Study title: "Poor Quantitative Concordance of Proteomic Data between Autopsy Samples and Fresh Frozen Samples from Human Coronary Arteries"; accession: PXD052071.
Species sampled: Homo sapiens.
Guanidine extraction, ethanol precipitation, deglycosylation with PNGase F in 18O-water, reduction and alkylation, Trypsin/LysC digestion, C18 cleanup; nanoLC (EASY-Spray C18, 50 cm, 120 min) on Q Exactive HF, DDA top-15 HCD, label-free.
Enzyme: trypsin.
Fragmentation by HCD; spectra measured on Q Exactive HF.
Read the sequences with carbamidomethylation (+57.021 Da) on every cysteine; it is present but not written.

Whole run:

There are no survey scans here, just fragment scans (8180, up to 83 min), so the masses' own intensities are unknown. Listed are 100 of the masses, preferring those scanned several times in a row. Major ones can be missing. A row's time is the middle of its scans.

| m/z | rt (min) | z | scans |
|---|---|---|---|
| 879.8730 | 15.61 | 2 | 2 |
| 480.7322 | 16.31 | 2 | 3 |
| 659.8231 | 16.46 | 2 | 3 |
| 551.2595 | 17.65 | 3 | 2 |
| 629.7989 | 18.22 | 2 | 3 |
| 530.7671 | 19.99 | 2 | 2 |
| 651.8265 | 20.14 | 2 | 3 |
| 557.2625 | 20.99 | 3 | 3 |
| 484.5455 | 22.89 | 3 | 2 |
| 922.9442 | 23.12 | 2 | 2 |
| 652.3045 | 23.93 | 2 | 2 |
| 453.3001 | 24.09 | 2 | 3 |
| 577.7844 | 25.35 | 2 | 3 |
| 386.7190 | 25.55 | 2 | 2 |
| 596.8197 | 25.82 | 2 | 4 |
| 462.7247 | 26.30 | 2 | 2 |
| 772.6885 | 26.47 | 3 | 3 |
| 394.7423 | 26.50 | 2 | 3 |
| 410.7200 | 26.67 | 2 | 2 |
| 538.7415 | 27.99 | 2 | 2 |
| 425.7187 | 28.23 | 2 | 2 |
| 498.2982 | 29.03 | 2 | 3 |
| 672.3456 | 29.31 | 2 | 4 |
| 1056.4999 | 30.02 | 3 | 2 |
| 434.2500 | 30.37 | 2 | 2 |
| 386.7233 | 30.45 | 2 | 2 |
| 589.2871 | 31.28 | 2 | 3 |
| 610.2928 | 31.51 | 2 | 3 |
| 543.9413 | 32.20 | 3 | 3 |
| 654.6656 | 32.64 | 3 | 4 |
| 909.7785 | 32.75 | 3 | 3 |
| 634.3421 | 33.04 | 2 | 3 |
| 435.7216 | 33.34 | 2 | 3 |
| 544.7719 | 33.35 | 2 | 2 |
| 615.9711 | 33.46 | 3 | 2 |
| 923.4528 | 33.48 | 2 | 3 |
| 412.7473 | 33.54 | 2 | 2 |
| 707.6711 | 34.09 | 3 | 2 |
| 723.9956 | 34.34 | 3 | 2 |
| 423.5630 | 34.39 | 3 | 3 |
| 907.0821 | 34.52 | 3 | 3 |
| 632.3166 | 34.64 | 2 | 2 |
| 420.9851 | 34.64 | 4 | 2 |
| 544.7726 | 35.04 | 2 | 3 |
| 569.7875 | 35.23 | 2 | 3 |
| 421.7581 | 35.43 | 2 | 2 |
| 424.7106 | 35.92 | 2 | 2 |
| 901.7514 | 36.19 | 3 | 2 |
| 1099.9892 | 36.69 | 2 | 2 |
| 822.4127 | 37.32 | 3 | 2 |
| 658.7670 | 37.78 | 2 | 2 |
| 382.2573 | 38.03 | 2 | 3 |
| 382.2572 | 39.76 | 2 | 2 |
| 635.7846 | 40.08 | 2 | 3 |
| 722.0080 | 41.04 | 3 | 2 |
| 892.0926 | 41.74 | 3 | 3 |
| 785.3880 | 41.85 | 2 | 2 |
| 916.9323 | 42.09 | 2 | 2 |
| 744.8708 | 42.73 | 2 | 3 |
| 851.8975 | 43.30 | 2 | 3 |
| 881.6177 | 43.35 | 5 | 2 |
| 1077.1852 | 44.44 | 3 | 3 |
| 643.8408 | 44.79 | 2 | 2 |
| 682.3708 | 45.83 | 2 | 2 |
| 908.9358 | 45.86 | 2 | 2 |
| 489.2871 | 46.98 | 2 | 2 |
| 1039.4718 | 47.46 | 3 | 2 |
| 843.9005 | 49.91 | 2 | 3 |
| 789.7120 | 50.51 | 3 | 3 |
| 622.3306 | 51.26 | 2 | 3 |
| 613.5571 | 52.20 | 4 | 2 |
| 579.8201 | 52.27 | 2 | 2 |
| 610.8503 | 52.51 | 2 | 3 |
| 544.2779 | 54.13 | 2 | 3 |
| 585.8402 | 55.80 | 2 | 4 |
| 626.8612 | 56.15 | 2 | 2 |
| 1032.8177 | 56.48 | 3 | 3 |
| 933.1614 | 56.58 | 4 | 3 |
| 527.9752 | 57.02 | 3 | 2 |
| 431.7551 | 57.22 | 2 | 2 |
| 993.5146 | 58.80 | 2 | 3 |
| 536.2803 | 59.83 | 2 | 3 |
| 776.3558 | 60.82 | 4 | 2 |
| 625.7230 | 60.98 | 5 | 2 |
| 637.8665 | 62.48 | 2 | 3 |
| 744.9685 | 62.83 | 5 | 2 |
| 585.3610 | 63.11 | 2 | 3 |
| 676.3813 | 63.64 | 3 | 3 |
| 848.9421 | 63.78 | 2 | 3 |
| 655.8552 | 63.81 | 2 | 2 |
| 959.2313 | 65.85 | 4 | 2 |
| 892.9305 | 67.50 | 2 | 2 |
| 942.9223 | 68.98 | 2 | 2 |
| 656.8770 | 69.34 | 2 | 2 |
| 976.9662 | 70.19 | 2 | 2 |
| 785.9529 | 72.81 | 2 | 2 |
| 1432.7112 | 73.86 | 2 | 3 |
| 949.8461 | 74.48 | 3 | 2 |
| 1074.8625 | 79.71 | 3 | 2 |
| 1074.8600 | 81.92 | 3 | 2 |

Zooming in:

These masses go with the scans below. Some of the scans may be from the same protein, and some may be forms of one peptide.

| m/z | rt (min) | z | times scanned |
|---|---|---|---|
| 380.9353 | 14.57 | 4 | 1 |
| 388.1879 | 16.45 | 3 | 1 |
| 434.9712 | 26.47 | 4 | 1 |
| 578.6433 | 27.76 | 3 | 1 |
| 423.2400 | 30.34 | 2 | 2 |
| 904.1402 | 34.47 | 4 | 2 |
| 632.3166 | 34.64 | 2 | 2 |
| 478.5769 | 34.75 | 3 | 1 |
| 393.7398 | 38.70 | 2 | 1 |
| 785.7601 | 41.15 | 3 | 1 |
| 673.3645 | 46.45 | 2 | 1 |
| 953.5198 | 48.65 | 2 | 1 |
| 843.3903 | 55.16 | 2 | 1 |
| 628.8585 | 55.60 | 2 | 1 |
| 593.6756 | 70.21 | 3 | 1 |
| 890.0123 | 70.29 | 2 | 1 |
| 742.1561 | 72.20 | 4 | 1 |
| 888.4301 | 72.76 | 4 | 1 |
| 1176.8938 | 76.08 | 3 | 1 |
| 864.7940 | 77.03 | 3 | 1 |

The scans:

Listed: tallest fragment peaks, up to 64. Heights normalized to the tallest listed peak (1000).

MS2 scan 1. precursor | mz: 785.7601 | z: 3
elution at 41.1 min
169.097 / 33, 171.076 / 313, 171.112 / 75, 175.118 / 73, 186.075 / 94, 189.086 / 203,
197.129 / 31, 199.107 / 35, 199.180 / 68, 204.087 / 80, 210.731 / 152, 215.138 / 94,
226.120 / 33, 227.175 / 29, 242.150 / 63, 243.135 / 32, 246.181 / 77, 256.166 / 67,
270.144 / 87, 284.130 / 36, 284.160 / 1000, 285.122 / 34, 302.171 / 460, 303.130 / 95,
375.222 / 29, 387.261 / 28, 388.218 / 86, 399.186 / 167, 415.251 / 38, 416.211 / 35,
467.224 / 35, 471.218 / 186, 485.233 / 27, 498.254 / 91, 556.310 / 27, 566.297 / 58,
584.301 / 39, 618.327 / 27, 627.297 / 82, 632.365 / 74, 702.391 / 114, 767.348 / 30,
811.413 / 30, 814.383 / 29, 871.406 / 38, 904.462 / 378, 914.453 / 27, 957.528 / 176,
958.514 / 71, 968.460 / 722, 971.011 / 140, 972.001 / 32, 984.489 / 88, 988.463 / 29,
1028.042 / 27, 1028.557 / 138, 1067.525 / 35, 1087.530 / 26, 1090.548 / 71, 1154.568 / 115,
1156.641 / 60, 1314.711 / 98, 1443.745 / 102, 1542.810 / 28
Peak annotations: {"246.181": "y2 +VK", "375.222": "y3 +E", "632.365": "y5 +KE", "957.528": "y8 +PVE", "1028.557": "y9 +A", "1156.641": "y10 +K", "1314.711": "y12 +GT", "1443.745": "y13 +E", "1542.810": "y14 +V", "971.011": "y18^2+", "189.086": "b2 +ST", "302.171": "b3 +I", "415.251": "b4 +L", "171.076": "b2-18", "284.160": "b3-18", "387.261": "a4", "169.097": "int. AP", "171.112": "int. PT-28", "197.129": "int. PV", "199.107": "int. PT", "199.180": "int. IL-28", "215.138": "int. TI", "227.175": "int. IL", "270.144": "int. PTA", "399.186": "int. PTAE", "498.254": "int. PTAEV", "627.297": "int. PTAEVE"}
Proposed peptide: STILPTAEVEGTKAPVEKEEVK
Match probability: 0.99
From: Versican core protein (VCAN, P13611)
Apparently also in the isolation window: STGGISVPGPM(ox)GPSGPR (2+, m/z 785.39): y1 175.118, b4 303.130, b5 416.211, y8 814.383, y9 871.406, y10 968.460, y11 1067.525

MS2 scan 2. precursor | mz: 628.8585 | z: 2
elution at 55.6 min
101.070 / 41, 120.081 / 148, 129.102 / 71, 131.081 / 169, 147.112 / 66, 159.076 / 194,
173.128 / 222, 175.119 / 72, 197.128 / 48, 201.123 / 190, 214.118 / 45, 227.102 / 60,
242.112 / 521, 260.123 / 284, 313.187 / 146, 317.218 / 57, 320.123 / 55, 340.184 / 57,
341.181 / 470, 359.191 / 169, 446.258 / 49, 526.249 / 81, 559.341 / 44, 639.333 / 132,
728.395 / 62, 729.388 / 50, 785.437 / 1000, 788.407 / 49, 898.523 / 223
Peak annotations: {"147.112": "y1 +K", "317.218": "y3 +GI", "446.258": "y4 +E", "559.341": "y5 +I", "785.437": "y7 +PE", "898.523": "y8 +I", "159.076": "b2 +SA", "260.123": "b3 +T", "359.191": "b4 +V", "129.102": "y1-18", "242.112": "b3-18", "341.181": "b4-18", "131.081": "a2", "173.128": "int. TV-28", "201.123": "int. TV", "227.102": "int. PE", "340.184": "int. IPE", "526.249": "int. PEIEG", "639.333": "int. PEIEGI"}
Proposed peptide: SATVIPEIEGIK
Match probability: 0.99
From: Versican core protein (VCAN, P13611)

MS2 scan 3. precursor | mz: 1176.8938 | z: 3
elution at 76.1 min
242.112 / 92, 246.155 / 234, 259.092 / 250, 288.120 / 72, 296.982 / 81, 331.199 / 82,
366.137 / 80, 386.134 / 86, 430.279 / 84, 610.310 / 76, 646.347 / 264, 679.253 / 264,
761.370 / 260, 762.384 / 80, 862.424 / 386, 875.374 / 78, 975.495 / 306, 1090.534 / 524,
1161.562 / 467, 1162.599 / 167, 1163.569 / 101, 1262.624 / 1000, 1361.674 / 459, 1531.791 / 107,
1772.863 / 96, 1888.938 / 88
Peak annotations: {"246.155": "y2 +AR", "430.279": "y4 +AL", "646.347": "y6 +SE", "761.370": "y7 +D", "862.424": "y8 +T", "975.495": "y9 +I", "1090.534": "y10 +N(deam)", "1161.562": "y11 +A", "1262.624": "y12 +T", "1361.674": "y13 +V", "1531.791": "y15 +GL", "679.253": "b6", "875.374": "b8 +PV", "242.112": "int. GPS", "259.092": "int. EE", "288.120": "int. TAN(deam)"}
Proposed peptide: GFEESEPVSGSFTTALDGPSGLVTAN(deam)ITDSEALAR as its M+2 isotope
Match probability: 0.90
From: Tenascin (TNC, P24821)

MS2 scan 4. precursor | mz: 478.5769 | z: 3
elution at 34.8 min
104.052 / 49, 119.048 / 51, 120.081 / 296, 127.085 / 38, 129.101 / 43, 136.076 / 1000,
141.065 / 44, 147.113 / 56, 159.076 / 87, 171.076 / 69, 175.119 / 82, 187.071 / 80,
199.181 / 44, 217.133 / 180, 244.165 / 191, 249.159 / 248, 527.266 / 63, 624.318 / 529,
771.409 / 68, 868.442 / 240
Peak annotations: {"175.119": "y1 +R", "527.266": "y4 +SQH", "624.318": "y5 +P", "868.442": "y7 +PF", "249.159": "a2", "120.081": "F immonium", "136.076": "Y immonium"}
Proposed peptide: YLSTTPFPSQHR
Match probability: 0.90
From: Versican core protein (VCAN, P13611)

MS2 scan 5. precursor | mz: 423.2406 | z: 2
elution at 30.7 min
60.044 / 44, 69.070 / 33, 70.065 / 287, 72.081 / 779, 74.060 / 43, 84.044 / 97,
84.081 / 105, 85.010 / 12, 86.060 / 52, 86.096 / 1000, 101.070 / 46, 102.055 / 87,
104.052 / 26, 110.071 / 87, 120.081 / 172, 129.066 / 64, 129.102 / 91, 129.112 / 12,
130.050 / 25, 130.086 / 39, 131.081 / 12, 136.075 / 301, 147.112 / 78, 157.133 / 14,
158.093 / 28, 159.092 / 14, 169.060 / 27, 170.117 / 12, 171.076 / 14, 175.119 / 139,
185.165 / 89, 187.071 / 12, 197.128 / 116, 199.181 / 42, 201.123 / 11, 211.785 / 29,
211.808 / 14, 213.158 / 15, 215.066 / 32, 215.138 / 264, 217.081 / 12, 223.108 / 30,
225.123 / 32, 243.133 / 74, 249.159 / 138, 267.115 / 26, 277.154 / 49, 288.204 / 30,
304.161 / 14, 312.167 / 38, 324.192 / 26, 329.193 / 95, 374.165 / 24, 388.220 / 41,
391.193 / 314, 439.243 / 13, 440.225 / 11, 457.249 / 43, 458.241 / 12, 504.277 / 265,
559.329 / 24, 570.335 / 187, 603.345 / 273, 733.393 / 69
Peak annotations: {"175.119": "y1 +R", "304.161": "y2 +E", "391.193": "y3 +S", "504.277": "y4 +I", "603.345": "y5 +V", "243.133": "b2 +EI", "158.093": "y1-17", "374.165": "y3-17", "225.123": "b2-18", "324.192": "b3-18", "102.055": "a1", "215.138": "a2", "185.165": "int. IV-28", "201.123": "int. IS", "213.158": "int. IV", "217.081": "int. SE", "60.044": "S immonium", "72.081": "V immonium", "84.044": "E-18 immonium", "86.096": "L/I immonium", "129.112": "R immonium"}
Proposed peptide: EIVISER
Match probability: 0.99
From: Versican core protein (VCAN, P13611)

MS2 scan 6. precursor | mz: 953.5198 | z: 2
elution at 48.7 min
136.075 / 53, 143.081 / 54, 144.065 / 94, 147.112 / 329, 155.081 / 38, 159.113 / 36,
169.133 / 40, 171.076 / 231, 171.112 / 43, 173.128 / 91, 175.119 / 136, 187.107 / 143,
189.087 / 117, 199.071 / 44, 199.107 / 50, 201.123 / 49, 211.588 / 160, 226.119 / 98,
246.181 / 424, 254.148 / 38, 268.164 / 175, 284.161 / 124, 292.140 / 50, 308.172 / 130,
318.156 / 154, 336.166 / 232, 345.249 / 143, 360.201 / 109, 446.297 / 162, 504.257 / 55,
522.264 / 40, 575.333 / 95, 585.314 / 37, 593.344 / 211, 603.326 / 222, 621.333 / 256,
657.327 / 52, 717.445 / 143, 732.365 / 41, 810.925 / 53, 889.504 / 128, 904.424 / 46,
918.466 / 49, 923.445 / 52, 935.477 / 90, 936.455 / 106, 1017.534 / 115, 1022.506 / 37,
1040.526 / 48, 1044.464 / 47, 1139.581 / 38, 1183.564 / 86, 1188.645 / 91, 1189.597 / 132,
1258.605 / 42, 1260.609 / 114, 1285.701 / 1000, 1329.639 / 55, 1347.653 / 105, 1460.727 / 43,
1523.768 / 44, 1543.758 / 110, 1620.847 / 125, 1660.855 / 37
Peak annotations: {"147.112": "y1 +K", "246.181": "y2 +V", "345.249": "y3 +V", "446.297": "y4 +T", "717.445": "y7 +ASL", "889.504": "y9 +GD", "1188.645": "y12 +EAV", "1285.701": "y13 +P", "1620.847": "y16 +PTH", "810.925": "y16^2+", "187.107": "b2 +VS", "621.333": "b6", "918.466": "b9 +PEA", "1017.534": "b10 +V", "1260.609": "b13 +GDA", "1347.653": "b14 +S", "1460.727": "b15 +L", "1660.855": "b17 +TV", "268.164": "b3-18", "603.326": "b6-18", "1329.639": "b14-18", "1543.758": "b16-18", "159.113": "a2", "593.344": "a6", "171.112": "int. AV", "173.128": "int. SL-28", "199.107": "int. PT", "201.123": "int. SL", "284.161": "int. SVP", "318.156": "int. PTH-18", "336.166": "int. PTH"}
Proposed peptide: VSVPTHPEAVGDASLTVVK
Match probability: 0.99
From: Versican core protein (VCAN, P13611)

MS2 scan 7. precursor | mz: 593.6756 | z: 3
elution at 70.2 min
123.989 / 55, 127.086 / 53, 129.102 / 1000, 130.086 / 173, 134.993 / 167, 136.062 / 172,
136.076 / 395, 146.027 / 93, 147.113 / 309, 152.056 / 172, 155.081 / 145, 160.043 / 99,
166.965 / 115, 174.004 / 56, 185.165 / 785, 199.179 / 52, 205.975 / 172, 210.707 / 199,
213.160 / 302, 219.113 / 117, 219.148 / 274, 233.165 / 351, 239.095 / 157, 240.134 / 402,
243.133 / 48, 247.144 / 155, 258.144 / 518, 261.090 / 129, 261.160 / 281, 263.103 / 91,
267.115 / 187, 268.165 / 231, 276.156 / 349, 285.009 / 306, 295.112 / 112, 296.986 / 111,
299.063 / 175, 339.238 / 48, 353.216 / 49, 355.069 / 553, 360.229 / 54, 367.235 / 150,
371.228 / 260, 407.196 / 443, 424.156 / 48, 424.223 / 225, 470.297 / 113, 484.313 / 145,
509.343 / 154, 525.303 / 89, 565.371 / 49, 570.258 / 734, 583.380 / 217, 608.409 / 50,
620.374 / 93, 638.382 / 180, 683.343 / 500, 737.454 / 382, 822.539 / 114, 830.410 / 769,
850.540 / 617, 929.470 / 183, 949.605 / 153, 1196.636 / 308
Peak annotations: {"147.113": "y1 +K", "276.156": "y2 +E", "407.196": "y3 +M", "570.258": "y4 +Y", "683.343": "y5 +L", "830.410": "y6 +F", "929.470": "y7 +V", "1196.636": "y10 +PGL", "213.160": "b2 +VL", "470.297": "b4 +EK", "583.380": "b5 +L", "737.454": "b7 +PG", "850.540": "b8 +L", "949.605": "b9 +V", "129.102": "y1-18", "130.086": "y1-17", "258.144": "y2-18", "565.371": "b5-18", "360.229": "b7-18^2+", "185.165": "a2", "822.539": "a8", "127.086": "int. PG-28", "155.081": "int. PG", "219.148": "int. VF-28", "233.165": "int. FL-28", "243.133": "int. LE", "247.144": "int. VF", "261.090": "int. ME", "261.160": "int. FL", "267.115": "int. YM-28", "268.165": "int. LPG", "295.112": "int. YM", "339.238": "int. KLP", "353.216": "int. LEK-18", "367.235": "int. PGLV", "371.228": "int. LEK", "424.156": "int. YME", "424.223": "int. FLY", "484.313": "int. LEKL", "136.076": "Y immonium"}
Proposed peptide: VLEKLPGLVFLYMEK
Match probability: 0.99
From: Prolargin (PRELP, P51888)

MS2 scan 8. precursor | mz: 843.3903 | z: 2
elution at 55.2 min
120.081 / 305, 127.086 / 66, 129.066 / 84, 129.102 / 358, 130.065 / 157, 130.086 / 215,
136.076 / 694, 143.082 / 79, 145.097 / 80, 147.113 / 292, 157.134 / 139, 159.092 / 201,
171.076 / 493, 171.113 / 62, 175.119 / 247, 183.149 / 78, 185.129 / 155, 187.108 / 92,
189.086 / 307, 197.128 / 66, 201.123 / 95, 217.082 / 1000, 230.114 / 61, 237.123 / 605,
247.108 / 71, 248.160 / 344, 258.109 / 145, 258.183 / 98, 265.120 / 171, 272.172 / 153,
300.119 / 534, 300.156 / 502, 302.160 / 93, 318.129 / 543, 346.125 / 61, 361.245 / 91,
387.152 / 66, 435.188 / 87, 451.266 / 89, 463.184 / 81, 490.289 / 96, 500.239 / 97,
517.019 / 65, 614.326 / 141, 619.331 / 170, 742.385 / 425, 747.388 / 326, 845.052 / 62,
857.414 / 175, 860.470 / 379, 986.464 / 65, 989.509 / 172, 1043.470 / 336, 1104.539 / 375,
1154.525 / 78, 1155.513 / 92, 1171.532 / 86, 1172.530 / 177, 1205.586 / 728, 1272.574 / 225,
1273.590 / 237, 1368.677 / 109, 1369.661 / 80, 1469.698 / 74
Peak annotations: {"147.113": "y1 +K", "248.160": "y2 +T", "361.245": "y3 +I", "490.289": "y4 +E", "619.331": "y5 +E", "747.388": "y6 +Q", "860.470": "y7 +I", "989.509": "y8 +E", "1104.539": "y9 +D", "1205.586": "y10 +T", "1469.698": "y12 +TY", "217.082": "b2 +TD", "318.129": "b3 +T", "129.102": "y1-18", "130.086": "y1-17", "300.119": "b3-18", "463.184": "b4-18", "189.086": "a2", "230.114": "int. QE-28", "237.123": "int. TY-28", "247.108": "int. TY-18", "258.109": "int. QE", "265.120": "int. TY", "346.125": "int. TDE", "387.152": "int. QEE", "136.076": "Y immonium"}
Proposed peptide: TDTYTDEIQEEITK
Match probability: 0.99
From: Versican core protein (VCAN, P13611)

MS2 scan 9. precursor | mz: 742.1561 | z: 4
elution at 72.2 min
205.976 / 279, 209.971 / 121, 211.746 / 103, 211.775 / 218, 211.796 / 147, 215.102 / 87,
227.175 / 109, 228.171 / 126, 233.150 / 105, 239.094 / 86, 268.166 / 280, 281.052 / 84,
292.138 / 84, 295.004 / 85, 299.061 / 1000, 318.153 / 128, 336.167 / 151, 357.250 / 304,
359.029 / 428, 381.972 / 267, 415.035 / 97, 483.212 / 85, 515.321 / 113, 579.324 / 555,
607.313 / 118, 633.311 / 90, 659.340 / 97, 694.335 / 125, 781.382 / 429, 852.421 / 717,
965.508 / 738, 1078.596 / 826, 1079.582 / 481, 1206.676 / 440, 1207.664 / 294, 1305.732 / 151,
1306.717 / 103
Peak annotations: {"579.324": "y5", "781.382": "y7 +SD", "852.421": "y8 +A", "965.508": "y9 +L", "1078.596": "y10 +L", "1206.676": "y11 +K", "1305.732": "y12 +V", "268.166": "b3-18", "227.175": "int. LL", "228.171": "int. VK", "318.153": "int. PTH-18", "336.167": "int. PTH"}
Proposed peptide: VSVPTHPEAVGDASLTVVKLLASDAGLYR
Match probability: 0.90
From: Versican core protein (VCAN, P13611)

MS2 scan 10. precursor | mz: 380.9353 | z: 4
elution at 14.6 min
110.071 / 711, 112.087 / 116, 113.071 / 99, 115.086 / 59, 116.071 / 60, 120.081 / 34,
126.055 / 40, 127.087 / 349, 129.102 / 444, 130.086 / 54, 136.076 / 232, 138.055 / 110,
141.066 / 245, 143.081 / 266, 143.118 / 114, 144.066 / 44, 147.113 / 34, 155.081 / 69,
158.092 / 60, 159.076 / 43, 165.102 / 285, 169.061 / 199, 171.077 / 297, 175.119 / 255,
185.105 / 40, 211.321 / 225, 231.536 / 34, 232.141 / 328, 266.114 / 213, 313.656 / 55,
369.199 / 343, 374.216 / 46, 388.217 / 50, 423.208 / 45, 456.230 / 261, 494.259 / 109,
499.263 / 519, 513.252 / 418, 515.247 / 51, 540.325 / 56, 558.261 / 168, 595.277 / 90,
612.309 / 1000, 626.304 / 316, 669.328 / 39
Peak annotations: {"175.119": "y1 +R", "232.141": "y2 +G", "369.199": "y3 +H", "185.105": "y3^2+", "456.230": "y4 +S", "513.252": "y5 +G", "626.304": "y6 +P(ox)", "313.656": "y6^2+", "158.092": "y1-17", "169.061": "b2-18", "266.114": "b3-18", "159.076": "a2", "612.309": "int. P(ox)GLRGD", "110.071": "H immonium", "112.087": "R-17 immonium"}
Proposed peptide: EGPP(ox)GLRGDP(ox)GSHGR
Match probability: 0.40
From: Collagen alpha-2(V) chain (COL5A2, P05997), if the peptide is right

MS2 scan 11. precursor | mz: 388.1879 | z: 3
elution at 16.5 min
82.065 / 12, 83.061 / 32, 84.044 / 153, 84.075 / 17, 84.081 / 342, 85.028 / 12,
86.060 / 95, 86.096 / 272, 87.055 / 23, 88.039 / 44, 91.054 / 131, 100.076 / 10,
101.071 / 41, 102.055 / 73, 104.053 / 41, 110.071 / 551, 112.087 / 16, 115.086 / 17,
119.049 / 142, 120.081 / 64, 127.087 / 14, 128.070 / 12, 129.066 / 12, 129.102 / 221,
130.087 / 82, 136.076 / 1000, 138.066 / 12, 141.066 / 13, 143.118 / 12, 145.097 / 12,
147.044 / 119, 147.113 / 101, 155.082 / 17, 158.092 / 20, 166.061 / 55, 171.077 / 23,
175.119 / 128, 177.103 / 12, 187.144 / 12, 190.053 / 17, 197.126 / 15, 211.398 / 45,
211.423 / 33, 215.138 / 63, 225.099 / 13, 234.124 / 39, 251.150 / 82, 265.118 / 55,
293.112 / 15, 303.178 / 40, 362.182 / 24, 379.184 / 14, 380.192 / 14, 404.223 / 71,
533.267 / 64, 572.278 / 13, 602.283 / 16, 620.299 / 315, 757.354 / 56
Peak annotations: {"175.119": "y1 +R", "303.178": "y2 +Q", "404.223": "y3 +T", "533.267": "y4 +E", "620.299": "y5 +S", "757.354": "y6 +H", "379.184": "y6^2+", "293.112": "b2 +YE", "158.092": "y1-17", "602.283": "y5-18", "265.118": "a2", "225.099": "int. HS", "251.150": "int. LH", "362.182": "int. ELH-18", "380.192": "int. ELH", "84.044": "E-18 immonium", "86.096": "L/I immonium", "101.071": "Q immonium", "102.055": "E immonium", "110.071": "H immonium", "112.087": "R-17 immonium", "136.076": "Y immonium"}
Proposed peptide: YELHSETQR
Match probability: 0.99
From: Laminin subunit alpha-5 (LAMA5, O15230)

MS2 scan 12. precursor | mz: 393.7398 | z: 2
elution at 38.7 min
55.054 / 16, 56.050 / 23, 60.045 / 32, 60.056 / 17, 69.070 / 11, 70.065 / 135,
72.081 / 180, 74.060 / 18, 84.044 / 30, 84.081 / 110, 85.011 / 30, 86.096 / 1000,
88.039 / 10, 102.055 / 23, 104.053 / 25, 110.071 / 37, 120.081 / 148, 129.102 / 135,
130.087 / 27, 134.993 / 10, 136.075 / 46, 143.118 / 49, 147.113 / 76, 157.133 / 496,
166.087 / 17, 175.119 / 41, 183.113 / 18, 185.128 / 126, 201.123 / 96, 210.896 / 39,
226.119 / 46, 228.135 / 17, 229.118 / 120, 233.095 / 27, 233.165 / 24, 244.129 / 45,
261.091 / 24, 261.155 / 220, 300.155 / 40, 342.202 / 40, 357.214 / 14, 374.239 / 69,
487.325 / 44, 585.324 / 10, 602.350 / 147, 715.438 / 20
Peak annotations: {"147.113": "y1 +K", "261.155": "y2 +N", "374.239": "y3 +I", "487.325": "y4 +L", "602.350": "y5 +D", "715.438": "y6 +L", "185.128": "b2 +AL", "300.155": "b3 +D", "129.102": "y1-18", "130.087": "y1-17", "244.129": "y2-17", "357.214": "y3-17", "585.324": "y5-17", "157.133": "a2", "201.123": "int. LD-28", "228.135": "int. IN", "229.118": "int. LD", "342.202": "int. LDL", "84.081": "K-17 immonium", "86.096": "L/I immonium", "88.039": "D immonium"}
Proposed peptide: ALDLINK
Match probability: 0.99
From: Histidine-rich glycoprotein (HRG, P04196)

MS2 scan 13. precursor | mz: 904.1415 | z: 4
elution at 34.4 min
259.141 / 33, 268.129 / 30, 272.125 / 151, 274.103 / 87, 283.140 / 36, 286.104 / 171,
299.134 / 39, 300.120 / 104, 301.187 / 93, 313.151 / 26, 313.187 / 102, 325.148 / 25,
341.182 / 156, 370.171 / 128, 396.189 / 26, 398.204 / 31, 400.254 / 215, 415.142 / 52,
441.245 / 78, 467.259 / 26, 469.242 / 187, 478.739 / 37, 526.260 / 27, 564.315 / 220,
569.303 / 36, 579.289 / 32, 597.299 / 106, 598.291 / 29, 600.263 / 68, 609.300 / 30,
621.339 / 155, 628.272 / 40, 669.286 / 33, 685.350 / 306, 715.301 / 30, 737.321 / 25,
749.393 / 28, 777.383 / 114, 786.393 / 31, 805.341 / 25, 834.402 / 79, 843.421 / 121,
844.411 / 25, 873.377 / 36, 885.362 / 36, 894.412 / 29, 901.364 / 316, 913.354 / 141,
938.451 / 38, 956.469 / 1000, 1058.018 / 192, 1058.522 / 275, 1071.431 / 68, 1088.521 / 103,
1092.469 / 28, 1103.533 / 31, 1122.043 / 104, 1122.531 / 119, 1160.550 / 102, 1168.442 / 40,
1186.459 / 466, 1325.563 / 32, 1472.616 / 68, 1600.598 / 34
Peak annotations: no ion series assigned
Proposed peptide: unassigned

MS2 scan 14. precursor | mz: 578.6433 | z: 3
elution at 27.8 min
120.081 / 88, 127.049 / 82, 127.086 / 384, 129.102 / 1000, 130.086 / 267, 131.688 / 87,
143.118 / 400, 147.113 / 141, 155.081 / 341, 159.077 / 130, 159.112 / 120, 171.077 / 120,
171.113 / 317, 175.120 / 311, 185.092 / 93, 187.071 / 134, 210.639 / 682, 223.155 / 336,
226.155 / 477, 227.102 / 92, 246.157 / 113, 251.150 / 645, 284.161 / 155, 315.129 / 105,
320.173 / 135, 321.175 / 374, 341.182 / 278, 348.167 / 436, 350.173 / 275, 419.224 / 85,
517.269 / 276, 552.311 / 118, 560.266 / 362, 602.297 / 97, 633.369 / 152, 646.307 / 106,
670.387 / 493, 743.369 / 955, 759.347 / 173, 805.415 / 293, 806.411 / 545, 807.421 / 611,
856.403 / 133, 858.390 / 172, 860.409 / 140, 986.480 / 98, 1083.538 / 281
Peak annotations: {"175.120": "y1 +R", "246.157": "y2 +A", "517.269": "y5 +AAE", "646.307": "y6 +E", "743.369": "y7 +P", "858.390": "y8 +D", "986.480": "y9 +K", "1083.538": "y10 +P", "251.150": "b2 +HL", "552.311": "b5 +VTT", "633.369": "b6-18", "223.155": "a2", "341.182": "int. PKD"}
Proposed peptide: HLVTTVPKDPEAAEAR
Match probability: 0.99
From: Versican core protein (VCAN, P13611)

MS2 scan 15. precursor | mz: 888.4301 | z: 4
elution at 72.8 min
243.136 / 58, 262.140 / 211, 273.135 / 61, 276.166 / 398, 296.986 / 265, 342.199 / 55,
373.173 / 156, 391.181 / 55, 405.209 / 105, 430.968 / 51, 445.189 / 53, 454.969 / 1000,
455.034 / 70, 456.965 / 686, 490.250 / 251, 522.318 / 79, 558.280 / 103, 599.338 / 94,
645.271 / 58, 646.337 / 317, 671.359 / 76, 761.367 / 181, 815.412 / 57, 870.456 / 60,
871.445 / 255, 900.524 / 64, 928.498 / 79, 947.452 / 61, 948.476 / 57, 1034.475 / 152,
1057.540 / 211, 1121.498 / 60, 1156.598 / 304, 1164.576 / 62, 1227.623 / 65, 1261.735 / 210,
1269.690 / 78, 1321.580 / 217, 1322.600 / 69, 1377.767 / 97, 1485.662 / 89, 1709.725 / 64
Peak annotations: {"262.140": "y2 +DK", "391.181": "y3 +E", "490.250": "y4 +V", "646.337": "y6 +GV", "761.367": "y7 +D", "947.452": "y8 +W", "1034.475": "y9 +S", "1321.580": "y12 +ATD", "342.199": "b3 +LDI", "558.280": "b5 +SE", "671.359": "b6 +I", "928.498": "b8 +KE", "1057.540": "b9 +E", "1156.598": "b10 +V", "1269.690": "b11 +L", "373.173": "y3-18", "445.189": "int. DISE"}
Proposed peptide: LDISEIKEEVLQSTTGVSHYATDSWDGVVEDK
Match probability: 0.90
From: Versican core protein (VCAN, P13611)

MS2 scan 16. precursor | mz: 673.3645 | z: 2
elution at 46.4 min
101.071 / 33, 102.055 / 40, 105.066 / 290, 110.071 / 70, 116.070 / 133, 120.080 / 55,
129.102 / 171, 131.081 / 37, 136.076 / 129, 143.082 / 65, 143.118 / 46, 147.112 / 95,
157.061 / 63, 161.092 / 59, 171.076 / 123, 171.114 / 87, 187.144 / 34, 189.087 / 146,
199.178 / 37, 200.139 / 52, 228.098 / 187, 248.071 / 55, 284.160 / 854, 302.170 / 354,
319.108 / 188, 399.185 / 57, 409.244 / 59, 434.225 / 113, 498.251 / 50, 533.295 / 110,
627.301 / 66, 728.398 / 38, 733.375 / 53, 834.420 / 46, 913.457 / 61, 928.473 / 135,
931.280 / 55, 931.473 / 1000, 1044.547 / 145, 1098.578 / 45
Peak annotations: {"147.112": "y1 +K", "434.225": "y4 +EGT", "533.295": "y5 +V", "733.375": "y7 +AE", "834.420": "y8 +T", "931.473": "y9 +P", "1044.547": "y10 +L", "189.087": "b2 +ST", "302.170": "b3 +I", "1098.578": "b11", "129.102": "y1-18", "913.457": "y9-18", "171.076": "b2-18", "284.160": "b3-18", "161.092": "a2", "399.185": "int. PTAE", "627.301": "int. PTAEVE", "102.055": "E immonium"}
Proposed peptide: STILPTAEVEGTK
Match probability: 0.99
From: Versican core protein (VCAN, P13611)

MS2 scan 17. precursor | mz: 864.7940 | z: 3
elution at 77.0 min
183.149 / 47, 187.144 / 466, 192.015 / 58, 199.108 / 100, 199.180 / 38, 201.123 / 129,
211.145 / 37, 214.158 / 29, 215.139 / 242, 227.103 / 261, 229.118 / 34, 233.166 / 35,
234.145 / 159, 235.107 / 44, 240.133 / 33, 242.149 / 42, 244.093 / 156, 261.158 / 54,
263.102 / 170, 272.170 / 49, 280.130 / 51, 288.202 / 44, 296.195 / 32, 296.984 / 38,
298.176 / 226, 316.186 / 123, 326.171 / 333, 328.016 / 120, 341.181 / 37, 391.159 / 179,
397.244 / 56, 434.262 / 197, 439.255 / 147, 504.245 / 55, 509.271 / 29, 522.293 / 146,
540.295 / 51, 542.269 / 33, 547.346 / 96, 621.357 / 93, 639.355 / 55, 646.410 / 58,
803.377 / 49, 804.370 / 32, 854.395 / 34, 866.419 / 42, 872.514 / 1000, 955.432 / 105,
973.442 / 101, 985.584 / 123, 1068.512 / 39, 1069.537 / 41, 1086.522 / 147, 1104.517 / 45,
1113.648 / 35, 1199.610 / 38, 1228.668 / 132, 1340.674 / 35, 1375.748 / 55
Peak annotations: {"234.145": "y2 +SK", "434.262": "y4 +TV", "547.346": "y5 +I", "646.410": "y6 +V", "872.514": "y8 +PE", "985.584": "y9 +I", "1113.648": "y10 +Q", "1228.668": "y11 +D", "1375.748": "y12 +F", "215.139": "b2 +TL", "316.186": "b3 +T", "803.377": "b8", "298.176": "b3-18", "397.244": "b4-18", "973.442": "b10-18", "1086.522": "b11-18", "1199.610": "b12-18", "187.144": "a2", "183.149": "int. IP-28", "199.108": "int. PE-28", "201.123": "int. TV", "211.145": "int. IP", "227.103": "int. PE", "229.118": "int. EV", "233.166": "int. IF-28", "235.107": "int. FD-28", "242.149": "int. QI", "244.093": "int. DQ", "261.158": "int. IF", "263.102": "int. FD", "326.171": "int. PEV", "391.159": "int. FDQ", "439.255": "int. IPEV", "504.245": "int. IFDQ"}
Proposed peptide: TLTVGSDESTLIFDQIPEVITVSK
Match probability: 0.99
From: Versican core protein (VCAN, P13611)

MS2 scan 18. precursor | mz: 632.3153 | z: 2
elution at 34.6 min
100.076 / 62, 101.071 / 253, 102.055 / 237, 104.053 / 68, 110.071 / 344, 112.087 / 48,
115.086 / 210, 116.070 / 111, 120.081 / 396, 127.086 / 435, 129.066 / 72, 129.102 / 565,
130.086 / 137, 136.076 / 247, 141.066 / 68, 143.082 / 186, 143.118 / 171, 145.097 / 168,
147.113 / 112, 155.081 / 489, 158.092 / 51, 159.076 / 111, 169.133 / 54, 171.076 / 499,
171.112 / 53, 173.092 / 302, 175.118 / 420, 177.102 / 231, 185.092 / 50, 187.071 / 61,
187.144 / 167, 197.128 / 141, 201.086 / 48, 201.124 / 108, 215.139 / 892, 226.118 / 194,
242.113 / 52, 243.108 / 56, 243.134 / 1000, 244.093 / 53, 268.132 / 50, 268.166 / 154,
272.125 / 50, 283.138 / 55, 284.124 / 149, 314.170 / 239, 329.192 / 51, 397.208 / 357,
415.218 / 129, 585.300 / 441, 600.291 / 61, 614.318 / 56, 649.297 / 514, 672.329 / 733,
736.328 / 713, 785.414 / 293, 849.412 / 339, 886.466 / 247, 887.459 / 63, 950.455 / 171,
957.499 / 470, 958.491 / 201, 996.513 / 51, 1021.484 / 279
Peak annotations: {"175.118": "y1 +R", "649.297": "y5", "736.328": "y6 +S", "849.412": "y7 +I", "950.455": "y8 +T", "243.134": "b2 +LE", "314.170": "b3 +A", "415.218": "b4 +T", "158.092": "y1-17", "585.300": "y5-64", "672.329": "y6-64", "785.414": "y7-64", "886.466": "y8-64", "957.499": "y9-64", "397.208": "b4-18", "215.139": "a2", "102.055": "E immonium", "104.053": "M immonium", "112.087": "R-17 immonium"}
Proposed peptide: LEATISPETM(ox)R
Match probability: 0.99
From: Versican core protein (VCAN, P13611)

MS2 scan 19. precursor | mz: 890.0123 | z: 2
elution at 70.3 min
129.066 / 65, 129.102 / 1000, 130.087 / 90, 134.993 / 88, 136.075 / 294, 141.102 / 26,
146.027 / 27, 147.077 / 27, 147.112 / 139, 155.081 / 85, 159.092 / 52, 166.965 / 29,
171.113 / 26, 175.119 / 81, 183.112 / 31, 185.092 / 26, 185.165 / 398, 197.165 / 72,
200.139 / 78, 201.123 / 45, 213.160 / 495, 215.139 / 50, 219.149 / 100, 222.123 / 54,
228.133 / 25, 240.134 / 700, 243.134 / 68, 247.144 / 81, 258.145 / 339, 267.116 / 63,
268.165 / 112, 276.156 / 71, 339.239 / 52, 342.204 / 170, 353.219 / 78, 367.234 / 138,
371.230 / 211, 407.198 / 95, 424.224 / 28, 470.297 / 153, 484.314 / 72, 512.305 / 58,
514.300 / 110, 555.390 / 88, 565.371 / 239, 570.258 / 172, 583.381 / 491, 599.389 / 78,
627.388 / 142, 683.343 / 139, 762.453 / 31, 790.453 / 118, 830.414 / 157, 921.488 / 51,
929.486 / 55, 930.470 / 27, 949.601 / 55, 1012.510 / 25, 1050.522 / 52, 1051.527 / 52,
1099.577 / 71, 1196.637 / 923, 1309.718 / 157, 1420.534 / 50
The same neutral mass as scan 7, at another charge and at about the same time. Recurring here: scan 7's y1, y2, y3, y4, y5, y6, y7 and y10.
Peak annotations: {"147.112": "y1 +K", "276.156": "y2 +E", "407.198": "y3 +M", "570.258": "y4 +Y", "683.343": "y5 +L", "830.414": "y6 +F", "929.486": "y7 +V", "1099.577": "y9 +GL", "1196.637": "y10 +P", "1309.718": "y11 +L", "213.160": "b2 +VL", "342.204": "b3 +E", "470.297": "b4 +K", "583.381": "b5 +L", "949.601": "b9", "129.102": "y1-18", "130.087": "y1-17", "258.145": "y2-18", "565.371": "b5-18", "185.165": "a2", "155.081": "int. PG", "171.113": "int. GL", "215.139": "int. LE-28", "219.149": "int. VF-28", "243.134": "int. LE", "247.144": "int. VF", "268.165": "int. LPG", "339.239": "int. KLP", "353.219": "int. LEK-18", "367.234": "int. PGLV", "371.230": "int. LEK", "424.224": "int. FLY", "484.314": "int. LEKL", "514.300": "int. PGLVF", "627.388": "int. PGLVFL", "136.075": "Y immonium"}
Proposed peptide: VLEKLPGLVFLYMEK
Match probability: 0.99
From: Prolargin (PRELP, P51888)

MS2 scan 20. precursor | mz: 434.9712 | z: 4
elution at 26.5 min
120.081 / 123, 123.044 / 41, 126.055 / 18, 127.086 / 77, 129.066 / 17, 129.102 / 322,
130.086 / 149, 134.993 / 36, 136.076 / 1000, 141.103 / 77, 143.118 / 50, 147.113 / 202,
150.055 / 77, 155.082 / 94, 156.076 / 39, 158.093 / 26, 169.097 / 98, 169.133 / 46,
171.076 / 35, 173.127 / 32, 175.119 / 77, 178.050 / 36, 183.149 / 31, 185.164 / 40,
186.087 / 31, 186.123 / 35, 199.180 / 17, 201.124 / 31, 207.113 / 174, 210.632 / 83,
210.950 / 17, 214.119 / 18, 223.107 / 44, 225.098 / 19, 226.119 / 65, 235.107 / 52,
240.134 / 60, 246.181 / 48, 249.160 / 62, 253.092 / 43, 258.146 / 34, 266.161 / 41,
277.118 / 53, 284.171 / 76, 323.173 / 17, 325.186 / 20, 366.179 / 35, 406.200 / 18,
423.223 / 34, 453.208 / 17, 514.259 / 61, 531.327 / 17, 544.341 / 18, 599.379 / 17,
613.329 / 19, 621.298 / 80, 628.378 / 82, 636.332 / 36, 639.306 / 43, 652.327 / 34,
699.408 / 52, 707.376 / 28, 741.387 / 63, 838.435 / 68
Peak annotations: {"147.113": "y1 +K", "284.171": "y2 +H", "207.113": "y3^2+ +E", "514.259": "y4 +T", "613.329": "y5 +V", "741.387": "y7 +GA", "838.435": "y8 +P", "366.179": "b3 +IDH", "453.208": "b4 +S", "639.306": "b6 +VS", "129.102": "y1-18", "130.086": "y1-17", "266.161": "y2-18", "621.298": "b6-18", "201.124": "a2", "127.086": "int. PG-28", "129.066": "int. GA", "155.082": "int. PG", "225.098": "int. HS", "226.119": "int. PGA", "253.092": "int. DH", "323.173": "int. PPGA", "325.186": "int. PGAV", "136.076": "Y immonium"}
Proposed peptide: IDHSVSYPPGAVTEHK
Match probability: 0.99
From: Versican core protein (VCAN, P13611)

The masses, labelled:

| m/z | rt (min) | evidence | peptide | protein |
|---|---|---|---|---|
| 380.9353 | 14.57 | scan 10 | EGPP(ox)GLRGDP(ox)GSHGR (only a guess) | COL5A2, if the peptide is right |
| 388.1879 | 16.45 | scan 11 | YELHSETQR | LAMA5 |
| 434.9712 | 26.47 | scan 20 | IDHSVSYPPGAVTEHK | VCAN |
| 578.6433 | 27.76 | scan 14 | HLVTTVPKDPEAAEAR | VCAN |
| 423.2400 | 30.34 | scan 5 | EIVISER | VCAN |
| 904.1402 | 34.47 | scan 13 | no label | - |
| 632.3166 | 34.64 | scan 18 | LEATISPETM(ox)R | VCAN |
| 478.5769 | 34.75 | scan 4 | YLSTTPFPSQHR | VCAN |
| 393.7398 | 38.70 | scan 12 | ALDLINK | HRG |
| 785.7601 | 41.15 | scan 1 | STILPTAEVEGTKAPVEKEEVK | VCAN |
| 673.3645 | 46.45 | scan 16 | STILPTAEVEGTK | VCAN |
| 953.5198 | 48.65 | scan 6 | VSVPTHPEAVGDASLTVVK | VCAN |
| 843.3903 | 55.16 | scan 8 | TDTYTDEIQEEITK | VCAN |
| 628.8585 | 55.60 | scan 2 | SATVIPEIEGIK | VCAN |
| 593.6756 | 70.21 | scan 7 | VLEKLPGLVFLYMEK | PRELP |
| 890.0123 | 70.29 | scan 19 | VLEKLPGLVFLYMEK | PRELP |
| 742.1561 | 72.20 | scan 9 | VSVPTHPEAVGDASLTVVKLLASDAGLYR | VCAN |
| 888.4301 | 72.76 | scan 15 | LDISEIKEEVLQSTTGVSHYATDSWDGVVEDK | VCAN |
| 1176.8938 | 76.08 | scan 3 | GFEESEPVSGSFTTALDGPSGLVTAN(deam)ITDSEALAR as its M+2 isotope | TNC |
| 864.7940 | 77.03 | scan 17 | TLTVGSDESTLIFDQIPEVITVSK | VCAN |

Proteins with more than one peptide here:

- Scans 1, 2, 4, 5, 6, 8, 9, 14, 15, 16, 17, 18 and 20: 13 peptides of Versican core protein (VCAN, P13611). These scans cover residues 101-129, 450-481, 561-584, 639-650, 696-709, 1012-1022, 1098-1113, 1415-1430, 1905-1911, 2058-2079 and 2699-2710 of its 3396 residues.